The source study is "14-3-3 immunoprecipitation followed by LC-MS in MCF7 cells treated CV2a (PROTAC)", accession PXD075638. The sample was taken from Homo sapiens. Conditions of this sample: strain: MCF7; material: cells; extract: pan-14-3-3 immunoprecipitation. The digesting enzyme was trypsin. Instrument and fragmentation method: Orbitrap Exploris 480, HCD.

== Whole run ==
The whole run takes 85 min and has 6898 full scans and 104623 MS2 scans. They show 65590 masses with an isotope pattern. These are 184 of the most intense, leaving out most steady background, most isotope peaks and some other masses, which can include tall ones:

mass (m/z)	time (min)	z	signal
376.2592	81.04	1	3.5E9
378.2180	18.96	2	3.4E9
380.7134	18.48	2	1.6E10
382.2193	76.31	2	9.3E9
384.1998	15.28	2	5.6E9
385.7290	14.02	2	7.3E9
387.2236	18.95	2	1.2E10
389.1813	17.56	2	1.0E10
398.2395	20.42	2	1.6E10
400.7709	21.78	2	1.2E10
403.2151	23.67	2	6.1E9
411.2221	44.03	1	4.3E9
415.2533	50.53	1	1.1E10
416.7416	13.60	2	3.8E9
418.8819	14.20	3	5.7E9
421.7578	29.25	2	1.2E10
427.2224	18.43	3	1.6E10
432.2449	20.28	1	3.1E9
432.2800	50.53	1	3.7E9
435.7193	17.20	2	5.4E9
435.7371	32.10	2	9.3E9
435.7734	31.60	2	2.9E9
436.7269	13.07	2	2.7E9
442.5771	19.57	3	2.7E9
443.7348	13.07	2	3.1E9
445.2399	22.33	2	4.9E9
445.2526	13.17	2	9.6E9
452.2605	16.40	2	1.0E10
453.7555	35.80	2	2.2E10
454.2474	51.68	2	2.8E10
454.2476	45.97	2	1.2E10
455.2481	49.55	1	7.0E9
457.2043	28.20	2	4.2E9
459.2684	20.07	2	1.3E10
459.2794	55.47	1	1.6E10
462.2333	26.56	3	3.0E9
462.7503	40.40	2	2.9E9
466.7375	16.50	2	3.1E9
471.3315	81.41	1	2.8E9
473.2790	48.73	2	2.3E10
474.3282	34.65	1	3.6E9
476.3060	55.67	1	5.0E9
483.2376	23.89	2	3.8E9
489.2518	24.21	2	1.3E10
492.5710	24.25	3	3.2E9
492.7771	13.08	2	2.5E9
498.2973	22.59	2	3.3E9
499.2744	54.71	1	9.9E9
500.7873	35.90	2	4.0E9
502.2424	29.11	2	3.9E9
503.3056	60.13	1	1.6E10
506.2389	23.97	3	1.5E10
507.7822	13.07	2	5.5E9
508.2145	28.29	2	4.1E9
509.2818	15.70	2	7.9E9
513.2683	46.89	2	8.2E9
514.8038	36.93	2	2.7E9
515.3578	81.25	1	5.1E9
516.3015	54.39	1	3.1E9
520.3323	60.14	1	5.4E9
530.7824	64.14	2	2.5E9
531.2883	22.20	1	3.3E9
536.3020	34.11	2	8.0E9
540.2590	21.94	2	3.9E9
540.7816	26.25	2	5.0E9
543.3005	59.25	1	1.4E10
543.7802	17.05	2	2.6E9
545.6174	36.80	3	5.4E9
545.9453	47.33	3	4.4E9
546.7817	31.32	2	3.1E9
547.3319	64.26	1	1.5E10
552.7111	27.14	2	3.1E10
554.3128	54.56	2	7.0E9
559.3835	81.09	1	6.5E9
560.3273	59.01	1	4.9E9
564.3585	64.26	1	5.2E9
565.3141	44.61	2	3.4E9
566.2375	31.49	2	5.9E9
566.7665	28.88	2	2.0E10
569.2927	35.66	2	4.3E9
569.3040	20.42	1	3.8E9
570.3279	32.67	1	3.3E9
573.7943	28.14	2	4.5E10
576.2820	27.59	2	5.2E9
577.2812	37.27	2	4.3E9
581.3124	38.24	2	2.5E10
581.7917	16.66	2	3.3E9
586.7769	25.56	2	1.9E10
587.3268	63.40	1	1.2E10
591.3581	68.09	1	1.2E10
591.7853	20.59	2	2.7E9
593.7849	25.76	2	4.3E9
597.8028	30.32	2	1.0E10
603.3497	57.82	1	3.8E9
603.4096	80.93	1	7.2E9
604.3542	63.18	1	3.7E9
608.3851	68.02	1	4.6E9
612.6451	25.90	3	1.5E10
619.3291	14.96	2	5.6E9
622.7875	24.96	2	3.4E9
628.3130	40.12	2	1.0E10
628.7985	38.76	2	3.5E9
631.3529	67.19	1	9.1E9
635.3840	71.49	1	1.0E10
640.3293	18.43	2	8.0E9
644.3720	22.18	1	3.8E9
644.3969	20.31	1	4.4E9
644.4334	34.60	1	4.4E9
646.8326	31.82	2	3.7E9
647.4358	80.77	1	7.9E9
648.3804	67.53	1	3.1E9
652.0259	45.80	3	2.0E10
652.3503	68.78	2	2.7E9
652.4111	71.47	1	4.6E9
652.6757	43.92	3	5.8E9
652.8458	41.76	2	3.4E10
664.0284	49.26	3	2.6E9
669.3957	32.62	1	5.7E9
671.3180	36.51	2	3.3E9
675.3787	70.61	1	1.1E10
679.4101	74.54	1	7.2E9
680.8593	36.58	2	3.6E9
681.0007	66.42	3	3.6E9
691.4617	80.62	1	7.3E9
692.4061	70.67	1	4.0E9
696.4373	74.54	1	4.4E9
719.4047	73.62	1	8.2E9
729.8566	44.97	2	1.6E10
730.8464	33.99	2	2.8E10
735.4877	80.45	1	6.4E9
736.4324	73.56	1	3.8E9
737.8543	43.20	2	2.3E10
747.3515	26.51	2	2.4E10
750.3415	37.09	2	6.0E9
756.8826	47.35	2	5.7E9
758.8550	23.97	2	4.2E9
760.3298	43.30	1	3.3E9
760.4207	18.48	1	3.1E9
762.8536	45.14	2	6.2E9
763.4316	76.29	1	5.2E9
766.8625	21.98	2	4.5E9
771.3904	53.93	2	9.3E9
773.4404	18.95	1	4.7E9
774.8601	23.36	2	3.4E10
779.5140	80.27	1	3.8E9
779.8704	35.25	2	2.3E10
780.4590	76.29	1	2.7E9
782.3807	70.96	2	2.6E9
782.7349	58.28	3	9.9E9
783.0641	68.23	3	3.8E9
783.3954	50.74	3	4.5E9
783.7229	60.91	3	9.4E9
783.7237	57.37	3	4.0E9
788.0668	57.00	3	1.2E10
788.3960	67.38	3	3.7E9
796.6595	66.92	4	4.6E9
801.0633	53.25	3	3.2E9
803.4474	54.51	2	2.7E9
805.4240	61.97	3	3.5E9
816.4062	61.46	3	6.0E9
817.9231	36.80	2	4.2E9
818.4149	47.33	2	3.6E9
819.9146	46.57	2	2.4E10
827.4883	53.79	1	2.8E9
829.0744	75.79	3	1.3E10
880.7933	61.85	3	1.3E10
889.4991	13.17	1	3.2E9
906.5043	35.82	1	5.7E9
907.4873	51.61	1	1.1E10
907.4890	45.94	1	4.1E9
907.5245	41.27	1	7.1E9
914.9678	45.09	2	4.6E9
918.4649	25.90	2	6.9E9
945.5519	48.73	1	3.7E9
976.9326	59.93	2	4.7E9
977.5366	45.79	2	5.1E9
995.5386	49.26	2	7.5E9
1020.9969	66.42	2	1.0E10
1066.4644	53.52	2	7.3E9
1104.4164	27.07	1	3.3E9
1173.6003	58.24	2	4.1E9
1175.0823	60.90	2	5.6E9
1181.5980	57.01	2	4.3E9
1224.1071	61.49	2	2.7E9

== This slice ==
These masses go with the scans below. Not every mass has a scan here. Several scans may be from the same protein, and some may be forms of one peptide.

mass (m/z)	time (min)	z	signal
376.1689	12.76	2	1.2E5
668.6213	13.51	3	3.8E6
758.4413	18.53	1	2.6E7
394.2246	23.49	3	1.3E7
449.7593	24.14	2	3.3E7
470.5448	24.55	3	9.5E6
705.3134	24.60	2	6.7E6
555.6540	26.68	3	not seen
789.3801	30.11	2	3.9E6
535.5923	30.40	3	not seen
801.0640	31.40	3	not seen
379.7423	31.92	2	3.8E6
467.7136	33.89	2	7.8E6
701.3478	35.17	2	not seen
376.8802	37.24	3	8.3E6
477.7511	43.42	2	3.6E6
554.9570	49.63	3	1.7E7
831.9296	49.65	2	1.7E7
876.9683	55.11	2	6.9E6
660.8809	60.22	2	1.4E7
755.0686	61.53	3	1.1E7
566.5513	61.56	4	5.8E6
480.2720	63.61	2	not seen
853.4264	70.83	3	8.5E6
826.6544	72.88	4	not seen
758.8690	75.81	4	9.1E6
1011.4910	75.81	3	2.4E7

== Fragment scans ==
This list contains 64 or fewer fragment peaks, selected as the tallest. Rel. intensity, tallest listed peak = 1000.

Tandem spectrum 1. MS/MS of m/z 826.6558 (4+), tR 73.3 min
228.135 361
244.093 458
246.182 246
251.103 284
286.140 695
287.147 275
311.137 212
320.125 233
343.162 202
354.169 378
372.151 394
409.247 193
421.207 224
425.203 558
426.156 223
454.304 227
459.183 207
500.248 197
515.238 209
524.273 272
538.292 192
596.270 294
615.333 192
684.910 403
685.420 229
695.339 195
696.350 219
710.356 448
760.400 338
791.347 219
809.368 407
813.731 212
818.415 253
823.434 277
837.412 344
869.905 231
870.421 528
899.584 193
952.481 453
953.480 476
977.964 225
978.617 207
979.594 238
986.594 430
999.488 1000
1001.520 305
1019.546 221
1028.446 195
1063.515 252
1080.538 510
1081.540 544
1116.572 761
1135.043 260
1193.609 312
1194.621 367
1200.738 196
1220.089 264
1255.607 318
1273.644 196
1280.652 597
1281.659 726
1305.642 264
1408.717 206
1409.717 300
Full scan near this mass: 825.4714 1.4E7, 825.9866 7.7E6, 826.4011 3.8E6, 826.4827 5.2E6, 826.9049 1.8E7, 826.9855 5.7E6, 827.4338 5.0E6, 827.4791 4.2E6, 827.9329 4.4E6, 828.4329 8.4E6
Top candidate: VADYFVVAGLTDVSKPLEEEIHFNDAC[+57.0215]HK
Conf.: 90%
Matched peaks:
- 286.140: b3
- 1280.652: b23^2+
- 870.421: y23^3+
- 952.481: y25^3+
- 228.135: VAG internal
- 837.412: y22^3+
- 1255.607: y22^2+
- 596.270: b5
- 823.434: b16-NH3^2+
- 1220.089: y21^2+
- 1135.043: y19^2+
- 869.905: y14^2+
- 813.731: y21^3+
- 515.238: y4
- 695.339: b6
- 1028.446: y8
Probably mixed in: NEQSLQEIWDYVK (2+, m/z 826.40): b2 244.093, y2 246.182, b3 372.151, y3 409.247, b4 459.183, y4 524.273, y5 710.356, y8 1080.538, y11 1408.717

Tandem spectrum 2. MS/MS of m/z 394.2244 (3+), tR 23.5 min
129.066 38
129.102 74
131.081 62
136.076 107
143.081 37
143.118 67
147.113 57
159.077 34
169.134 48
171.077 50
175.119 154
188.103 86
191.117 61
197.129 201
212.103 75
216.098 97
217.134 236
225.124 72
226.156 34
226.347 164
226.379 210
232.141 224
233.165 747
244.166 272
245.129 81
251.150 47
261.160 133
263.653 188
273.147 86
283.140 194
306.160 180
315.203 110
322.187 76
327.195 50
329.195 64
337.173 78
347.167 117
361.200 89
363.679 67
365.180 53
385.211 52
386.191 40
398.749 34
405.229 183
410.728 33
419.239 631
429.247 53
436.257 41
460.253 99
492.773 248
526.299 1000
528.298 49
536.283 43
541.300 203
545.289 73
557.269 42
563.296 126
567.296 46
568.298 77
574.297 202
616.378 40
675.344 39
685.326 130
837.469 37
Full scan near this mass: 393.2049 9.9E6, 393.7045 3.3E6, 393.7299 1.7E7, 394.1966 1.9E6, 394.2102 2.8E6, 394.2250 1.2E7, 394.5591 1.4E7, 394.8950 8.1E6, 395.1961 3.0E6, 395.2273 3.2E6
Top candidate: VPFPSPQRPR
Conf.: 99%
Matched peaks:
- 419.239: y7^2+
- 492.773: y8^2+
- 541.300: y9^2+
- 197.129: b2
- 175.119: y1
- 361.200: y9^3+
- 327.195: y5^2+
- 169.134: a2
- 837.469: y7
- 410.728: y7-NH3^2+

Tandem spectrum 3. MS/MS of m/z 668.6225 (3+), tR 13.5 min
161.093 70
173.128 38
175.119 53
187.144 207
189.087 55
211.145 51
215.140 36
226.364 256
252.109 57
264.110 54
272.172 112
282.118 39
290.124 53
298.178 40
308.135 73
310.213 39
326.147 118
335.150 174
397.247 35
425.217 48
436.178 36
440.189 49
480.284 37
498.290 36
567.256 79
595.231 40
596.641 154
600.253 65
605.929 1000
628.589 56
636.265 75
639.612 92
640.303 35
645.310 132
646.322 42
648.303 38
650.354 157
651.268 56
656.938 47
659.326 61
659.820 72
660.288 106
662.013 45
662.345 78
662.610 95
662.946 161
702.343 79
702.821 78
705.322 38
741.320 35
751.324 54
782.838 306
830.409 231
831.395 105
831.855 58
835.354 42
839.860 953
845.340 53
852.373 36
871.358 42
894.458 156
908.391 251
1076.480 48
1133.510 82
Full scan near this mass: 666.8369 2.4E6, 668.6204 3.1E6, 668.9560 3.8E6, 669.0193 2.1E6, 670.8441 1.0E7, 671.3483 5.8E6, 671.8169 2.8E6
Top candidate: STHNC[+57.0215]DRPPSTGVMEC[+57.0215]R
Conf.: 99%
Matched peaks:
- 605.929: y15^3+
- 839.860: y14^2+
- 782.838: y13^2+
- 908.391: y15^2+
- 335.150: y2
- 662.946: precursor-NH3^3+
- 645.310: y11^2+
- 326.147: b3
- 639.612: y16^3+
- 1133.510: y10
- 567.256: y10^2+
- 702.821: y12^2+
- 308.135: b3-H2O
- 161.093: a2
- 252.109: HN internal
- 189.087: b2
- 751.324: y6
- 175.119: y1
- 440.189: b4
- 835.354: b15^2+
- 595.231: y4
- 705.322: b13^2+
- 852.373: y7
- 436.178: b7^2+

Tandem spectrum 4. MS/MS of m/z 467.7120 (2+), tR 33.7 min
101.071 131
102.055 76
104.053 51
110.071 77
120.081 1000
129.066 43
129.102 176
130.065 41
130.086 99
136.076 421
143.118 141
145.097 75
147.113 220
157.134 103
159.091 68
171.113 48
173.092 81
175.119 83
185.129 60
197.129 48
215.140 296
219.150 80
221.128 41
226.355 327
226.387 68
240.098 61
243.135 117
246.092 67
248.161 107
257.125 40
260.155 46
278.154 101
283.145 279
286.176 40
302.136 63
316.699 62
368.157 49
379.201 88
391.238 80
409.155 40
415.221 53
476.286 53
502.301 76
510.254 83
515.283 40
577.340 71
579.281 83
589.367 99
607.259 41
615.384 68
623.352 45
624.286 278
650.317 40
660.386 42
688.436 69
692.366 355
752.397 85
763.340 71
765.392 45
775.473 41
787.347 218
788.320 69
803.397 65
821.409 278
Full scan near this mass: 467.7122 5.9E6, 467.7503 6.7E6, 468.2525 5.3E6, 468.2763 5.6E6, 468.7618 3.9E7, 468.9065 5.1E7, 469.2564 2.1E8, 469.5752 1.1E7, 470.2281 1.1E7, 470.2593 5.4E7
Top candidate: FYNMMTK
Conf.: 99%
Matched peaks:
- 120.081: immonium F
- 136.076: immonium Y
- 283.145: a2
- 624.286: y5
- 147.113: y1
- 787.347: y6
- 129.102: y1-H2O
- 248.161: y2
- 130.086: y1-NH3
- 379.201: y3
- 788.320: b6
- 104.053: immonium M
- 607.259: y5-NH3
- 409.155: YNM internal
Probably mixed in: LEDSVLMK (2+, m/z 467.75): b2 243.135, y2 278.154, y3 391.238, y5 577.340, y6 692.366, y7 821.409

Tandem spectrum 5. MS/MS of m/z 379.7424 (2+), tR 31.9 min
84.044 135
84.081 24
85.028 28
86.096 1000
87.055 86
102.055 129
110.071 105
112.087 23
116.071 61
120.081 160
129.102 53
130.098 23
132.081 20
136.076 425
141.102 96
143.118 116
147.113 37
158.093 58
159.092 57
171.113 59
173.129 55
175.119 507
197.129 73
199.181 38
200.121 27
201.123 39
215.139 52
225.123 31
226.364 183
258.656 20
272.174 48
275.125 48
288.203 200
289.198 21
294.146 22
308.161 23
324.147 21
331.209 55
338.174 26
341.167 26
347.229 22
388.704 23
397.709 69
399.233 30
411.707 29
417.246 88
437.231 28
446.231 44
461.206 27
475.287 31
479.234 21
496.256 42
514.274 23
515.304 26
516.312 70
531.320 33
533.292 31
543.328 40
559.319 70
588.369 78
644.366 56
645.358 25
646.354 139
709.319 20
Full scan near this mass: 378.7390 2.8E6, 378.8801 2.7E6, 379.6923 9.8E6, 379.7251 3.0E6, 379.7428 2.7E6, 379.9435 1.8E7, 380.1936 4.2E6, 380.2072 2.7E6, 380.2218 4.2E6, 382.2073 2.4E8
Top candidate: GLQLLSK
Conf.: 20%
Other candidates: GILQSLK (confidence 20%); LGLEAKK (confidence 15%)
More than one peptide fits the precursor and some of the fragments.
Matched peaks under the best match:
- 86.096: immonium L/I
- 84.044: immonium Q-NH3
- 143.118: a2
- 588.369: y5
- 171.113: b2
- 129.102: y1-H2O
- 147.113: y1
- 84.081: immonium K-NH3
- 347.229: y3

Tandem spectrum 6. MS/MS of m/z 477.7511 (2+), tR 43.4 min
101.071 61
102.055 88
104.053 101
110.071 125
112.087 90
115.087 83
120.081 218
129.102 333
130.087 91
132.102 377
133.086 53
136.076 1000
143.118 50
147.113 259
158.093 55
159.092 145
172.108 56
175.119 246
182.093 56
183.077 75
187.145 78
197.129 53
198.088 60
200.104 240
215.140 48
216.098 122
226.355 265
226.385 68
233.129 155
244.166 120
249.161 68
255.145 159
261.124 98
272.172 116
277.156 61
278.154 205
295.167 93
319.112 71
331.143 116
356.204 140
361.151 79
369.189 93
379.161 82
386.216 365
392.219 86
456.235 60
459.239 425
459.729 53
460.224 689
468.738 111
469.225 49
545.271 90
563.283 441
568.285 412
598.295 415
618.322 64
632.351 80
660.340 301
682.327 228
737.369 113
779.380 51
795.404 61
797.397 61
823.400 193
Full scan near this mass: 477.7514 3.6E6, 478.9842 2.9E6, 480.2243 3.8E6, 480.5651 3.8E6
Top candidate: KTFGEPYL
Conf.: 90%
Matched peaks:
- 136.076: immonium Y
- 563.283: b5
- 132.102: y1
- 660.340: b6
- 120.081: immonium F
- 823.400: b7
- 295.167: y2
- 545.271: b5-H2O
- 102.055: immonium E
- 392.219: y3
- 795.404: a7
- 277.156: y2-H2O

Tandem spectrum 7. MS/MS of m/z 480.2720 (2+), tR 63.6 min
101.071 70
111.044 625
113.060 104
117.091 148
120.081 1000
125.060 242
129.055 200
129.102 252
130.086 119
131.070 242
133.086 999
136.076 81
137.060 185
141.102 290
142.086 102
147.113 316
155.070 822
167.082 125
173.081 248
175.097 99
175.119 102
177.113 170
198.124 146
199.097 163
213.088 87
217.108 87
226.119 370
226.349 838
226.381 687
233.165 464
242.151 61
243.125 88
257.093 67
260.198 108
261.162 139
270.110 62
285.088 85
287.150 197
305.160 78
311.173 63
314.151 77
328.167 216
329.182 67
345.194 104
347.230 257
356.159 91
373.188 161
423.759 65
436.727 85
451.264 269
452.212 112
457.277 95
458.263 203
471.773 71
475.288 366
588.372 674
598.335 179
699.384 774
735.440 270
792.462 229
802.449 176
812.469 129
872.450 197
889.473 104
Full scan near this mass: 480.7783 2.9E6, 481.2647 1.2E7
Top candidate: FLTFLYR
Conf.: 99%
Matched peaks:
- 120.081: immonium F
- 699.384: y5
- 233.165: a2
- 475.288: LTFL internal
- 451.264: y3
- 598.335: y4
- 261.162: b2
- 812.469: y6
- 175.119: y1
- 136.076: immonium Y

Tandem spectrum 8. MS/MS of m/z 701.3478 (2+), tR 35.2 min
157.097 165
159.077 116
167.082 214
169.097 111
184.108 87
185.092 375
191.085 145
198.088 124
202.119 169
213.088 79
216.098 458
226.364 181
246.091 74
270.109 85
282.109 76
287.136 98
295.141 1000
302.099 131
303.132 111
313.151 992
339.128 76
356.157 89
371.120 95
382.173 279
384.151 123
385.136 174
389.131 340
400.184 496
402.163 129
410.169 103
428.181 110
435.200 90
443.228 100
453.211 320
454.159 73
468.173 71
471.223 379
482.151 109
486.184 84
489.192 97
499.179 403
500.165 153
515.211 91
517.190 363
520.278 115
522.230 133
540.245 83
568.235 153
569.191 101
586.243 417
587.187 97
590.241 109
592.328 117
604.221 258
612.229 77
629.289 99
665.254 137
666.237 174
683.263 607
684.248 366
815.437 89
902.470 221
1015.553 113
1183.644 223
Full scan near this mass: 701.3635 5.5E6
Top candidate: no reliable match

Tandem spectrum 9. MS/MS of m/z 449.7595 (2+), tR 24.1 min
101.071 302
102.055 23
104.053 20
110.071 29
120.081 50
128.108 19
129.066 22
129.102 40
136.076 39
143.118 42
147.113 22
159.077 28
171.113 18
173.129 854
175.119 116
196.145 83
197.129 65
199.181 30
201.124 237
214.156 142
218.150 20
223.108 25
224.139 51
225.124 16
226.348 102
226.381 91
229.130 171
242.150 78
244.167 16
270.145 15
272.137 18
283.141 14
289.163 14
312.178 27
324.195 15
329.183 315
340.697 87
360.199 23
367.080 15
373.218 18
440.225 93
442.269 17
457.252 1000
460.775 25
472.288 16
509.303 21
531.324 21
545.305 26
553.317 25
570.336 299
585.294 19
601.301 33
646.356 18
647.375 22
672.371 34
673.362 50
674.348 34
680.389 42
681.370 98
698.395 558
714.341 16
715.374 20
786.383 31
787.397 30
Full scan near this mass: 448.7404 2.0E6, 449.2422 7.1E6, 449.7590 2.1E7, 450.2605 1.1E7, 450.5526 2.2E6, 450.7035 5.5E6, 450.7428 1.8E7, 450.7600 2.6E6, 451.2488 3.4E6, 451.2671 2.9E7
Top candidate: SIQIPANR
Conf.: 99%
Matched peaks:
- 457.252: y4
- 173.129: a2
- 698.395: y6
- 329.183: b3
- 101.071: immonium Q
- 570.336: y5
- 201.124: b2
- 229.130: y4^2+
- 214.156: IQ-CO internal
- 175.119: y1
- 681.370: y6-NH3
- 440.225: y4-NH3
- 242.150: IQ internal
- 360.199: y3
- 272.137: y2-NH3
- 442.269: b4
- 283.141: PAN internal
- 289.163: y2
Probably mixed in: LDAEVPTR (2+, m/z 450.74): y3 373.218, y4 472.288, y6 672.371, y7 787.397

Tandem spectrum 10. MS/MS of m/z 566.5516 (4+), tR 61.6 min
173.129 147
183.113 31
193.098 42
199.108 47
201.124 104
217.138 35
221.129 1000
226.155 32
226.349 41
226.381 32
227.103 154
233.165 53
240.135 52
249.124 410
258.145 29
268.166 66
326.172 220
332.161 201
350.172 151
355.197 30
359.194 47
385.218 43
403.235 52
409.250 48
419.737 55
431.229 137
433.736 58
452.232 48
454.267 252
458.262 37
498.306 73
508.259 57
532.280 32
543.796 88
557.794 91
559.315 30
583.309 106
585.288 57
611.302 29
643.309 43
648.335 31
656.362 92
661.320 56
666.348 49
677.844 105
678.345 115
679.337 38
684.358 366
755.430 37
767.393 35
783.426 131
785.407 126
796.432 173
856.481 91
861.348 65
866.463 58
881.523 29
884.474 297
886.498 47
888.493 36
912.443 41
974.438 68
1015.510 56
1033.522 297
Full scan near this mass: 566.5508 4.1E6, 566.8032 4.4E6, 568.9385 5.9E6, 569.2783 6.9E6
Top candidate: RLDLPSNLPGLILSSEHC[+57.0215]NK
Conf.: 90%
Matched peaks:
- 796.432: b7
- 678.345: y12^2+ iso1
- 677.844: y12^2+
- 498.306: b4
- 974.438: y8
- 861.348: y7
- 452.232: y12^3+
- 385.218: b3

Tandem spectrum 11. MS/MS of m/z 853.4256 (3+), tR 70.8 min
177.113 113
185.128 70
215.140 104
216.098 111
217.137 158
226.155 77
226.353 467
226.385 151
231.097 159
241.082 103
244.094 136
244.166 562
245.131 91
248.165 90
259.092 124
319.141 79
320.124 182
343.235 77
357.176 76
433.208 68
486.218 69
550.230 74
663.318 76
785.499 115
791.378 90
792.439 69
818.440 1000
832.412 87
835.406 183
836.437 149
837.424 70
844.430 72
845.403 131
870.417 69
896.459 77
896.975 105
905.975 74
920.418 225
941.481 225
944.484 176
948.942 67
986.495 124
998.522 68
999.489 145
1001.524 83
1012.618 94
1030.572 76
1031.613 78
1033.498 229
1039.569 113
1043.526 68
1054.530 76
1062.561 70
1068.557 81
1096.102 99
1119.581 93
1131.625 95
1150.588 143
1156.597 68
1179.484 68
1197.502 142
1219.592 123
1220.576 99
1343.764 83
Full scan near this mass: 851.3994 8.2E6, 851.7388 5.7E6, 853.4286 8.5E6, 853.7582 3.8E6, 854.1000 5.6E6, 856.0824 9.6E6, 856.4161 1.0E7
Top candidate: EESQDTLTHSSPSFNLDTLLVPK
Conf.: 60%
Matched peaks:
- 244.166: y2
- 231.097: a2
- 1150.588: y21^2+
- 1197.502: b11-H2O
- 259.092: b2
- 241.082: b2-H2O
- 1012.618: y9
- 1343.764: y12
- 226.155: y2-H2O
- 343.235: y3

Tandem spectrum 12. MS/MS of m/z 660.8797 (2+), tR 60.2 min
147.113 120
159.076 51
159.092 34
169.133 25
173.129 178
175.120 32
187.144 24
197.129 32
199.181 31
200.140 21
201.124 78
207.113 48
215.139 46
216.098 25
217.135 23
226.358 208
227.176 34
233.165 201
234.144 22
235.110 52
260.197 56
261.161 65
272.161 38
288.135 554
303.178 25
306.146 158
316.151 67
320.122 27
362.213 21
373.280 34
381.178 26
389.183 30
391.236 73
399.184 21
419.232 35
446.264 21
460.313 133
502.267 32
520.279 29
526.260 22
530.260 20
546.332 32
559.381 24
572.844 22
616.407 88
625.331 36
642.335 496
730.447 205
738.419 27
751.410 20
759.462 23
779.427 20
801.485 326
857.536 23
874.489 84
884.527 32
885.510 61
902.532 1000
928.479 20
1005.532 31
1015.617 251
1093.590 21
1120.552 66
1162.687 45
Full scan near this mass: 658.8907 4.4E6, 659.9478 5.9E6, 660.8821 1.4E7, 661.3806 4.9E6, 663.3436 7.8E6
Top candidate: ASFITANGVSLLK
Conf.: 99%
Matched peaks:
- 902.532: y9
- 288.135: b3-H2O
- 801.485: y8
- 1015.617: y10
- 730.447: y7
- 233.165: FI-CO internal
- 306.146: b3
- 460.313: y4
- 147.113: y1
- 616.407: y6
- 391.236: a4
- 261.161: FI internal
- 885.510: y9-NH3
- 260.197: y2
- 235.110: SF internal
- 159.076: b2
- 207.113: SF-CO internal
- 215.139: IT internal
- 1162.687: y11
- 419.232: b4
- 227.176: LL internal
- 373.280: y3
- 197.129: IT-H2O internal
- 884.527: y9-H2O
- 502.267: b5-H2O
- 199.181: LL-CO internal
- 520.279: b5
- 187.144: IT-CO internal
- 559.381: y5
- 572.844: y11-H2O^2+
Probably mixed in: SLDMDSIIAEVK (2+, m/z 660.84): b2 201.124, b3 316.151, y4 446.264, y7 759.462, y8 874.489, y9 1005.532, y10 1120.552

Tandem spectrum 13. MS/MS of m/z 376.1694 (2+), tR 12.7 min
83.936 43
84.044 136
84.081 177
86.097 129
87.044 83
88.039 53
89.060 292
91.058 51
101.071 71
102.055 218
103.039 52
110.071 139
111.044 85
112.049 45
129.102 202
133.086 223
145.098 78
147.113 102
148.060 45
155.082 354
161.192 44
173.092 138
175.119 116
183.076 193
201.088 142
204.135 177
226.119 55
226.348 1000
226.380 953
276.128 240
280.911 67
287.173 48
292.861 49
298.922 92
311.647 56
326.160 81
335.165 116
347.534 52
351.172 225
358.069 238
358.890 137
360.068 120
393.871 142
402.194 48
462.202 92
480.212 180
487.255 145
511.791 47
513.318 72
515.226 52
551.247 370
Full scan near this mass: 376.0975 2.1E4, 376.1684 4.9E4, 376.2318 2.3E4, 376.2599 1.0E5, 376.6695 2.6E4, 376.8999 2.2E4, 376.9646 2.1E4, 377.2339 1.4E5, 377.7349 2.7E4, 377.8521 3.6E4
Top candidate: EAAEM[+15.9949]GK
Conf.: 95%
Matched peaks:
- 551.247: y5
- 276.128: y5^2+
- 351.172: y3
- 102.055: a1
- 129.102: y1-H2O
- 183.076: b2-H2O
- 480.212: y4
- 204.135: y2
- 84.081: immonium K-NH3
- 487.255: y5-CH4SO
- 201.088: b2
- 173.092: a2
- 84.044: immonium E-H2O
- 147.113: y1
- 462.202: y4-H2O
- 311.647: y6^2+
- 287.173: y3-CH4SO

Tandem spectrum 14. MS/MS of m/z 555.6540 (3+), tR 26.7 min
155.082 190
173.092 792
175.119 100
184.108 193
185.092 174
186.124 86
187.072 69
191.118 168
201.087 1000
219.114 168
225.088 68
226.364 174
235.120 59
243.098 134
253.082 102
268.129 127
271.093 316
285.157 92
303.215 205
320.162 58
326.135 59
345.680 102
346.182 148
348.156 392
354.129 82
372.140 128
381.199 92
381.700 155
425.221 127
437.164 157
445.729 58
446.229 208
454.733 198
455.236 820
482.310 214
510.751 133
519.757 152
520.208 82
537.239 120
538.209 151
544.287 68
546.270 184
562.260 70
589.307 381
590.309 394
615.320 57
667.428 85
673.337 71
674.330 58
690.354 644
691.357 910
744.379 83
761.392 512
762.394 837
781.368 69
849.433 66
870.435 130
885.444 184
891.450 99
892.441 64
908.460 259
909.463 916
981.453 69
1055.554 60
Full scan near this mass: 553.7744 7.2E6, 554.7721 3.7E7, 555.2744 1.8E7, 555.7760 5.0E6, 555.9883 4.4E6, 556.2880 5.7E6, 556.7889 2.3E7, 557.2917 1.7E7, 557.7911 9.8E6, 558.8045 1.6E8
Top candidate: STRPNTLDIGKPPLR
Conf.: 90%
Matched peaks:
- 482.310: y4
- 885.444: b8
- 175.119: y1
- 667.428: y6
- 1055.554: b10
- 320.162: b6-H2O^2+

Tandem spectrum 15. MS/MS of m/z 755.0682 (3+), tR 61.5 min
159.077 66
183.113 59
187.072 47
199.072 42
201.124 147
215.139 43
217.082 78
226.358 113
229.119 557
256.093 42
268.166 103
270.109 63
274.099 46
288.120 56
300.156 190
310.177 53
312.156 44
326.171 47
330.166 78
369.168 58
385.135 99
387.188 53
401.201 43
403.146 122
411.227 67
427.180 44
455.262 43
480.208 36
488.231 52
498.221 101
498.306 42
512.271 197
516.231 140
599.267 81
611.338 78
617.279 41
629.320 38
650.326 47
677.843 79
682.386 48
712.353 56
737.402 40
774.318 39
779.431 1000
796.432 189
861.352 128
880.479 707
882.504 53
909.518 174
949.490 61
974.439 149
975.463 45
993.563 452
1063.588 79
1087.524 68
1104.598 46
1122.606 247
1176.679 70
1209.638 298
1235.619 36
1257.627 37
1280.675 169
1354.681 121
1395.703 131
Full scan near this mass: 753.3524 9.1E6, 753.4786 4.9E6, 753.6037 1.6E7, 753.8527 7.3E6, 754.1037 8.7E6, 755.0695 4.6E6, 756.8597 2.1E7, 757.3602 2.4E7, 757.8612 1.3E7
The same neutral mass as scan 10, at another charge and at about the same time. The peaks in common include scan 10's b4, b7, y7, y8 and y12^2+.
Top candidate: RLDLPSNLPGLILSSEHC[+57.0215]NK
Conf.: 99%
Matched peaks:
- 796.432: b7
- 909.518: b8
- 974.439: y8
- 861.352: y7
- 1354.681: y12
- 1063.588: b10
- 677.843: y12^2+
- 1176.679: b11
- 1087.524: y9
- 682.386: b6
- 455.262: b8^2+
- 498.306: b4
- 774.318: y6
- 629.320: y11^2+
- 1257.627: y11

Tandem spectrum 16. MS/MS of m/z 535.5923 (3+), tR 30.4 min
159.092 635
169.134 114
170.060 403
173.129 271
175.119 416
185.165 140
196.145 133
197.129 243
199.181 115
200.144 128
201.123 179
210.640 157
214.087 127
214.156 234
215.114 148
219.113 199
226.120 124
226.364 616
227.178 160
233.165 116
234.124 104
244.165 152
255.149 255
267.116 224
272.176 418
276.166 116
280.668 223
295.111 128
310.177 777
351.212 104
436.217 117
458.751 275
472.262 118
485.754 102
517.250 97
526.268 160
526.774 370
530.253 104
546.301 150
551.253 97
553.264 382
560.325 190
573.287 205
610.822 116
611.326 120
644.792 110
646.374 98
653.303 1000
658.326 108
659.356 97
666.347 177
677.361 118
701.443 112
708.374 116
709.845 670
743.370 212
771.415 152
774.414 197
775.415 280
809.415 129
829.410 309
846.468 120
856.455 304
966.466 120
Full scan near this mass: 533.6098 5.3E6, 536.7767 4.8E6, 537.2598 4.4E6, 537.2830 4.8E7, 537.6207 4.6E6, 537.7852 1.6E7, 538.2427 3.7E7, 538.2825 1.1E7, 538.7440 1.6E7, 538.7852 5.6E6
Top candidate: WLC[+57.0215]NDQIDAGTRR
Conf.: 99%
Matched peaks:
- 653.303: y11^2+
- 709.845: y12^2+
- 159.092: immonium W
- 272.176: a2
- 175.119: y1
- 458.751: y8^2+
- 280.668: y5^2+
- 573.287: y10^2+
- 560.325: y5
- 771.415: y7-NH3
- 472.262: y4-NH3
- 644.792: y11-NH3^2+
- 658.326: y6-NH3

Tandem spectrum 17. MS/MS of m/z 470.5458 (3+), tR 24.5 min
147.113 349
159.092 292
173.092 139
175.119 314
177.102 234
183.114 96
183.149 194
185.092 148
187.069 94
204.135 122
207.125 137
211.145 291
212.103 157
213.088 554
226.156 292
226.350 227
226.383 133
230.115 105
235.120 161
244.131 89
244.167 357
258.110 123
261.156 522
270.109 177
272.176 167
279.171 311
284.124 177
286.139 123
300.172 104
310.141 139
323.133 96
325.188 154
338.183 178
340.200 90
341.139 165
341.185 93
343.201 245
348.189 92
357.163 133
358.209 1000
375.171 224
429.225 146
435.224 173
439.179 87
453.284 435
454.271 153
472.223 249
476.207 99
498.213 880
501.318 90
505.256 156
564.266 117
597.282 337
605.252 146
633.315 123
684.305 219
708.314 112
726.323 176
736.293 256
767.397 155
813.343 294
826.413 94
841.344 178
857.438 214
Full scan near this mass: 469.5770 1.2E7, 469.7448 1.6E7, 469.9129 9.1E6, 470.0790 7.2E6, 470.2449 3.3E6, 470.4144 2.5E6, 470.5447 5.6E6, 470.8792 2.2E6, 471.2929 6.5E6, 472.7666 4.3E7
Top candidate: KMDPPDEVC[+57.0215]YR
Conf.: 99%
Matched peaks:
- 498.213: y3
- 597.282: y4
- 175.119: y1
- 813.343: b7
- 472.223: b4
- 375.171: b3
- 684.305: b6
- 338.183: y2
- 841.344: y6
- 726.323: y5
- 310.141: DPP internal
- 357.163: b3-H2O
- 708.314: y5-H2O
- 439.179: PPDE internal

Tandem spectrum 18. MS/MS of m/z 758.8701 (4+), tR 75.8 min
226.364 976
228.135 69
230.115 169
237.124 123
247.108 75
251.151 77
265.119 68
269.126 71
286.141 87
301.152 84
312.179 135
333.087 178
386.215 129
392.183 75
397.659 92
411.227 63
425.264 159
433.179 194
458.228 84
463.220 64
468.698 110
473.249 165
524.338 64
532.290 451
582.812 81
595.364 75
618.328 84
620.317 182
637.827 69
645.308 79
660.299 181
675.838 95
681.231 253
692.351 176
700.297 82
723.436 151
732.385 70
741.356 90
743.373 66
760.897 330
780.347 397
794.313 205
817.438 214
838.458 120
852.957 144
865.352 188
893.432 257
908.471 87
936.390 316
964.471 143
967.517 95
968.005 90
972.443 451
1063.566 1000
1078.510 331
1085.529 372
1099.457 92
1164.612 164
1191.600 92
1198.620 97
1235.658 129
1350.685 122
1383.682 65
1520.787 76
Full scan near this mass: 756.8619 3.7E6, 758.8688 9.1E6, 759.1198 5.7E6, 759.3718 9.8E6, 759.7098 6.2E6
Top candidate: C[+57.0215]GDYGGALAAYTQALGLDATPQDQAVLHR
Conf.: 99%
Matched peaks:
- 1063.566: y9
- 532.290: y9^2+
- 760.897: y14^2+
- 936.390: b10
- 681.231: b7
- 817.438: y15^2+
- 794.313: b8
- 865.352: b9
- 333.087: b3
- 230.115: TQ internal
- 1164.612: y10
- 425.264: y3
- 723.436: y6
- 852.957: y16^2+
- 312.179: y2
- 1235.658: y11
- 237.124: YT-CO internal
- 1350.685: y12
- 838.458: y7
- 967.517: y18^2+
- 675.838: y12^2+
- 1099.457: b11
- 286.141: GLD internal
- 908.471: y17-NH3^2+
- 301.152: TQA internal
- 618.328: y11^2+
- 582.812: y10^2+
- 1520.787: y14
- 247.108: YT-H2O internal
- 595.364: y5
- 732.385: y13^2+
- 265.119: YT internal
- 524.338: y4
Probably mixed in: HLYTLDGGDIINALC[+57.0215]FSPNR (3+, m/z 759.38): b2 251.151, y3 386.215, y4 473.249, y5 620.317, b6 743.373, y6 780.347, y7 893.432, y8 964.471, b9 972.443, y9 1078.510, b10 1085.529, y10 1191.600, b11 1198.620

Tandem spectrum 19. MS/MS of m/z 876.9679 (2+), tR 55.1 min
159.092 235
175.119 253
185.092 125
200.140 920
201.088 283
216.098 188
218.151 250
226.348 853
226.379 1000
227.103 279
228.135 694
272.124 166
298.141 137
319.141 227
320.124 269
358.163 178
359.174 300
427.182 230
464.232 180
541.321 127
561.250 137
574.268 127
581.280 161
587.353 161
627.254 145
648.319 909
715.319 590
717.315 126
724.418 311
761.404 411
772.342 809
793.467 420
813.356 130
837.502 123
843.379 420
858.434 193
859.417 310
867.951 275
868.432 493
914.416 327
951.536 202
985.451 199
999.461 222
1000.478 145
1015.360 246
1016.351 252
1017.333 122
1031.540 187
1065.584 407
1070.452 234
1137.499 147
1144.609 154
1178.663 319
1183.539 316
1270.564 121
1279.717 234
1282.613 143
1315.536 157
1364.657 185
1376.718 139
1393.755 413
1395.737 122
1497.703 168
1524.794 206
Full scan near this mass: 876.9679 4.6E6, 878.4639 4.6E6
Top candidate: NLMNTLNNLHQQLAK with an M+1 precursor
Conf.: 99%
Matched peaks:
- 200.140: a2
- 228.135: b2
- 1393.755: y12
- 1065.584: y9
- 1178.663: y10
- 724.418: y6
- 359.174: b3
- 867.951: precursor-NH3^2+
- 218.151: y2
- 1279.717: y11
- 1524.794: y13
- 951.536: y8
- 587.353: y5
- 1376.718: y12-NH3
- 574.268: b5
- 837.502: y7

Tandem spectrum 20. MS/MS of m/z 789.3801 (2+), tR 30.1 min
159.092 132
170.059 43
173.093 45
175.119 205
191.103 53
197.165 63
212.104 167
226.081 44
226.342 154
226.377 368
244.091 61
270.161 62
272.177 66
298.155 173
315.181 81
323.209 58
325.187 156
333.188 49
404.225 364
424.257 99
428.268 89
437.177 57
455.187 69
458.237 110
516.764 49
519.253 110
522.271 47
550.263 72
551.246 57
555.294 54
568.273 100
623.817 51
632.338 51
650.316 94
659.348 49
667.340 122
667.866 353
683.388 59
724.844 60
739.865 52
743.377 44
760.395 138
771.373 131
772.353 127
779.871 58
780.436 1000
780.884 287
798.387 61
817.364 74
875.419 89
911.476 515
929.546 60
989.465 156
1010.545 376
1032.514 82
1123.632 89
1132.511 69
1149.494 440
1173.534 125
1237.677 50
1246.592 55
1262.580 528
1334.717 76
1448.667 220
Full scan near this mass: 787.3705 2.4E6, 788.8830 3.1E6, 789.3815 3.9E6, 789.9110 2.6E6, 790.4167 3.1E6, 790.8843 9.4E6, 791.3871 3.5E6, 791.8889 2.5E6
Top candidate: KWLC[+57.0215]NDQIDAGTR with an M+1 precursor
Conf.: 99%
Matched peaks:
- 1262.580: y11
- 1149.494: y10
- 404.225: y4
- 1448.667: y12
- 175.119: y1
- 298.155: b2-NH3
- 989.465: y9
- 760.395: y7
- 159.092: immonium W
- 1173.534: b9
- 519.253: y5
- 875.419: y8
- 428.268: b3
- 315.181: b2
- 817.364: b6
- 244.091: DAG internal
- 779.871: precursor-H2O^2+
- 632.338: y6
- 333.188: y3
- 743.377: y7-NH3

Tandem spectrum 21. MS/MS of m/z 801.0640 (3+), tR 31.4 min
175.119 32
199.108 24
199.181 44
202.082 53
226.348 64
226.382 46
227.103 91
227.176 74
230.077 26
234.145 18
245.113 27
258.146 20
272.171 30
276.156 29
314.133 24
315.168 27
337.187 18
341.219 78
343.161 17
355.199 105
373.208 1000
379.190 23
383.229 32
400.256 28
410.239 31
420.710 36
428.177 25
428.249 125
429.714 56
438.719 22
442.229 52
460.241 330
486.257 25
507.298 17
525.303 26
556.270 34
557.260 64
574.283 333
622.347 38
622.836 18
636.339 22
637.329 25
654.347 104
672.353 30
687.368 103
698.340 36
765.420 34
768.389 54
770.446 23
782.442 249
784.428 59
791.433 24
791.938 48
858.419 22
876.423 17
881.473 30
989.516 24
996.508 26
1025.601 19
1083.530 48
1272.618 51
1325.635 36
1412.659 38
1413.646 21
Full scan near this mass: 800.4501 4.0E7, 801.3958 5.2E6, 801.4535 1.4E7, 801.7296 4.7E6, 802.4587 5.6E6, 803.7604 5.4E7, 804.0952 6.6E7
Top candidate: HAHLSQTTLSGGQSDLGYNSLSK
Conf.: 90%
Matched peaks:
- 429.714: b8-H2O^2+
- 768.389: y7
- 1083.530: y10
- 1412.659: y14
- 1325.635: y13
- 881.473: y8
- 996.508: y9
- 486.257: b9-H2O^2+
- 989.516: b9
- 379.190: b7-H2O^2+
- 858.419: b8-H2O
- 438.719: b8^2+
- 234.145: y2
- 876.423: b8

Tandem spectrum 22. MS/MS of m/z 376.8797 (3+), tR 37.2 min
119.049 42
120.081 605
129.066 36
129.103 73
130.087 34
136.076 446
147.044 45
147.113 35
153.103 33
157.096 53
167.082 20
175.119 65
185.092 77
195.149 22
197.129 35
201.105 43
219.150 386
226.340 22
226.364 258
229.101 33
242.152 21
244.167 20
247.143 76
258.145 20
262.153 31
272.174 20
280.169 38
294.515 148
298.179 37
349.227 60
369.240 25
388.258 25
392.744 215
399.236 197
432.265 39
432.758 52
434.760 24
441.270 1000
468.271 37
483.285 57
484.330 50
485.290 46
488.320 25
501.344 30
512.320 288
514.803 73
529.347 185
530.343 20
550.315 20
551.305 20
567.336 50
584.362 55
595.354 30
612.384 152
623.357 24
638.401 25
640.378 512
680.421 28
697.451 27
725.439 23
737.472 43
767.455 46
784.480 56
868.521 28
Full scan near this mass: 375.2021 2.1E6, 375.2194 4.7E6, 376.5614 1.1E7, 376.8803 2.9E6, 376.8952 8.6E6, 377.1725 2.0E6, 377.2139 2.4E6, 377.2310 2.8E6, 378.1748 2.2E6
Top candidate: YPMVHLLQK
Conf.: 90%
Matched peaks:
- 136.076: immonium Y
- 129.103: y1-H2O
- 483.285: y8^2+
- 737.472: y6
- 147.113: y1
- 130.087: y1-NH3
- 501.344: y4
- 868.521: y7
- 638.401: y5
- 369.240: y6^2+
- 388.258: y3
- 434.760: y7^2+
- 258.145: y2-NH3

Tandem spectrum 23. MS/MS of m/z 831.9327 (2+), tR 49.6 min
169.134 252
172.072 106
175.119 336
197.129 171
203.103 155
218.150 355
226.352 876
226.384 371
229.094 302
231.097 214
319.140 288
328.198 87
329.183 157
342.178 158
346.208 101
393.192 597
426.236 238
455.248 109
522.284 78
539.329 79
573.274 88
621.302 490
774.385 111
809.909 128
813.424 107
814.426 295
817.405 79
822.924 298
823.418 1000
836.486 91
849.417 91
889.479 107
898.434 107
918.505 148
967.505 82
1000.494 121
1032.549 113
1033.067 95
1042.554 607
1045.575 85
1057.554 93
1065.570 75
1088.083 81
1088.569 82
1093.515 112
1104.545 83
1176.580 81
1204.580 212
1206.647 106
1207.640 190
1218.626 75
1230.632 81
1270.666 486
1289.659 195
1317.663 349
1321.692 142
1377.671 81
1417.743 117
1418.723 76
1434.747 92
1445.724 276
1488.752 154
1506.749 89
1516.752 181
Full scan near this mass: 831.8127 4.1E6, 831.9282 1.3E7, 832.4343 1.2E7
Top candidate: NNLFERPEGFLQAK
Conf.: 99%
Matched peaks:
- 823.418: precursor-NH3^2+
- 218.150: y2
- 1317.663: b11
- 229.094: b2
- 822.924: precursor-H2O^2+
- 1445.724: b12
- 1204.580: b10
- 1289.659: a11
- 1516.752: b13
- 342.178: b3
- 329.183: y3-NH3
- 1488.752: a13
- 1321.692: y11
- 1000.494: b8
- 1417.743: y12-NH3
- 774.385: b6
- 889.479: y8
- 346.208: y3
- 328.198: y3-H2O
- 1045.575: y9
- 1176.580: a10

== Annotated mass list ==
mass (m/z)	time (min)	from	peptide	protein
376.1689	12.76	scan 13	EAAEM[+15.9949]GK	EEF1A1 (or a close relative)
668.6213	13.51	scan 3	STHNC[+57.0215]DRPPSTGVMEC[+57.0215]R	DENND4A
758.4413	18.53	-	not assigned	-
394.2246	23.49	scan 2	VPFPSPQRPR	DENND4A (or a close relative)
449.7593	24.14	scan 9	SIQIPANR	DENND4A
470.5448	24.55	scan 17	KMDPPDEVC[+57.0215]YR	DENND4A
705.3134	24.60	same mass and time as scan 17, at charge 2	KMDPPDEVC[+57.0215]YR	DENND4A
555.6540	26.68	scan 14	STRPNTLDIGKPPLR	DENND4A
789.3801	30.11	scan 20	KWLC[+57.0215]NDQIDAGTR with an M+1 precursor	UNC45A
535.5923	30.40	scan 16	WLC[+57.0215]NDQIDAGTRR	UNC45A
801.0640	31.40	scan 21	HAHLSQTTLSGGQSDLGYNSLSK	DENND4A
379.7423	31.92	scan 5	GLQLLSK (only a guess)	-
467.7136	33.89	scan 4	FYNMMTK	DENND4A
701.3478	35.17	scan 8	not assigned	-
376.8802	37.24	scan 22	YPMVHLLQK	DENND4A
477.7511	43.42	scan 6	KTFGEPYL	DENND4A
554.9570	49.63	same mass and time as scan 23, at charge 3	NNLFERPEGFLQAK	DENND4A
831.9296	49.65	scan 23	NNLFERPEGFLQAK	DENND4A
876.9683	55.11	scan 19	NLMNTLNNLHQQLAK with an M+1 precursor	DENND4A
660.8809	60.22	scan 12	ASFITANGVSLLK	UNC45A
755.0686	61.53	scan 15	RLDLPSNLPGLILSSEHC[+57.0215]NK	DENND4A
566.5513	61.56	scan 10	RLDLPSNLPGLILSSEHC[+57.0215]NK	DENND4A
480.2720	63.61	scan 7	FLTFLYR	DENND4A (or a close relative)
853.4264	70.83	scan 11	EESQDTLTHSSPSFNLDTLLVPK (uncertain)	DENND4A, if the peptide is right
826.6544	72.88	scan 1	VADYFVVAGLTDVSKPLEEEIHFNDAC[+57.0215]HK	DENND4A
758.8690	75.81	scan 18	C[+57.0215]GDYGGALAAYTQALGLDATPQDQAVLHR	UNC45A
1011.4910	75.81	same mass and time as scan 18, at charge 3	C[+57.0215]GDYGGALAAYTQALGLDATPQDQAVLHR	UNC45A

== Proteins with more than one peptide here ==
- Scans 1, 2, 3, 4, 6, 7, 9, 10, 14, 15, 17, 19, 21, 22 and 23: 14 peptides of C-myc promoter-binding protein (DENND4A, Q7Z401). These scans cover residues 9-37, 328-334, 356-365, 515-529, 615-621, 705-718, 804-814, 891-913, 1074-1088, 1564-1571, 1681-1700, 1746-1754 and 1839-1863 of its 1863 residues. 2 of the peptides could also come from a close relative. Scan 11 may belong here too.
- Scans 12, 16, 18 and 20: 4 peptides of Protein unc-45 homolog A (UNC45A, Q9H3U1). These scans cover residues 34-62, 471-483 and 532-545 of its 944 residues.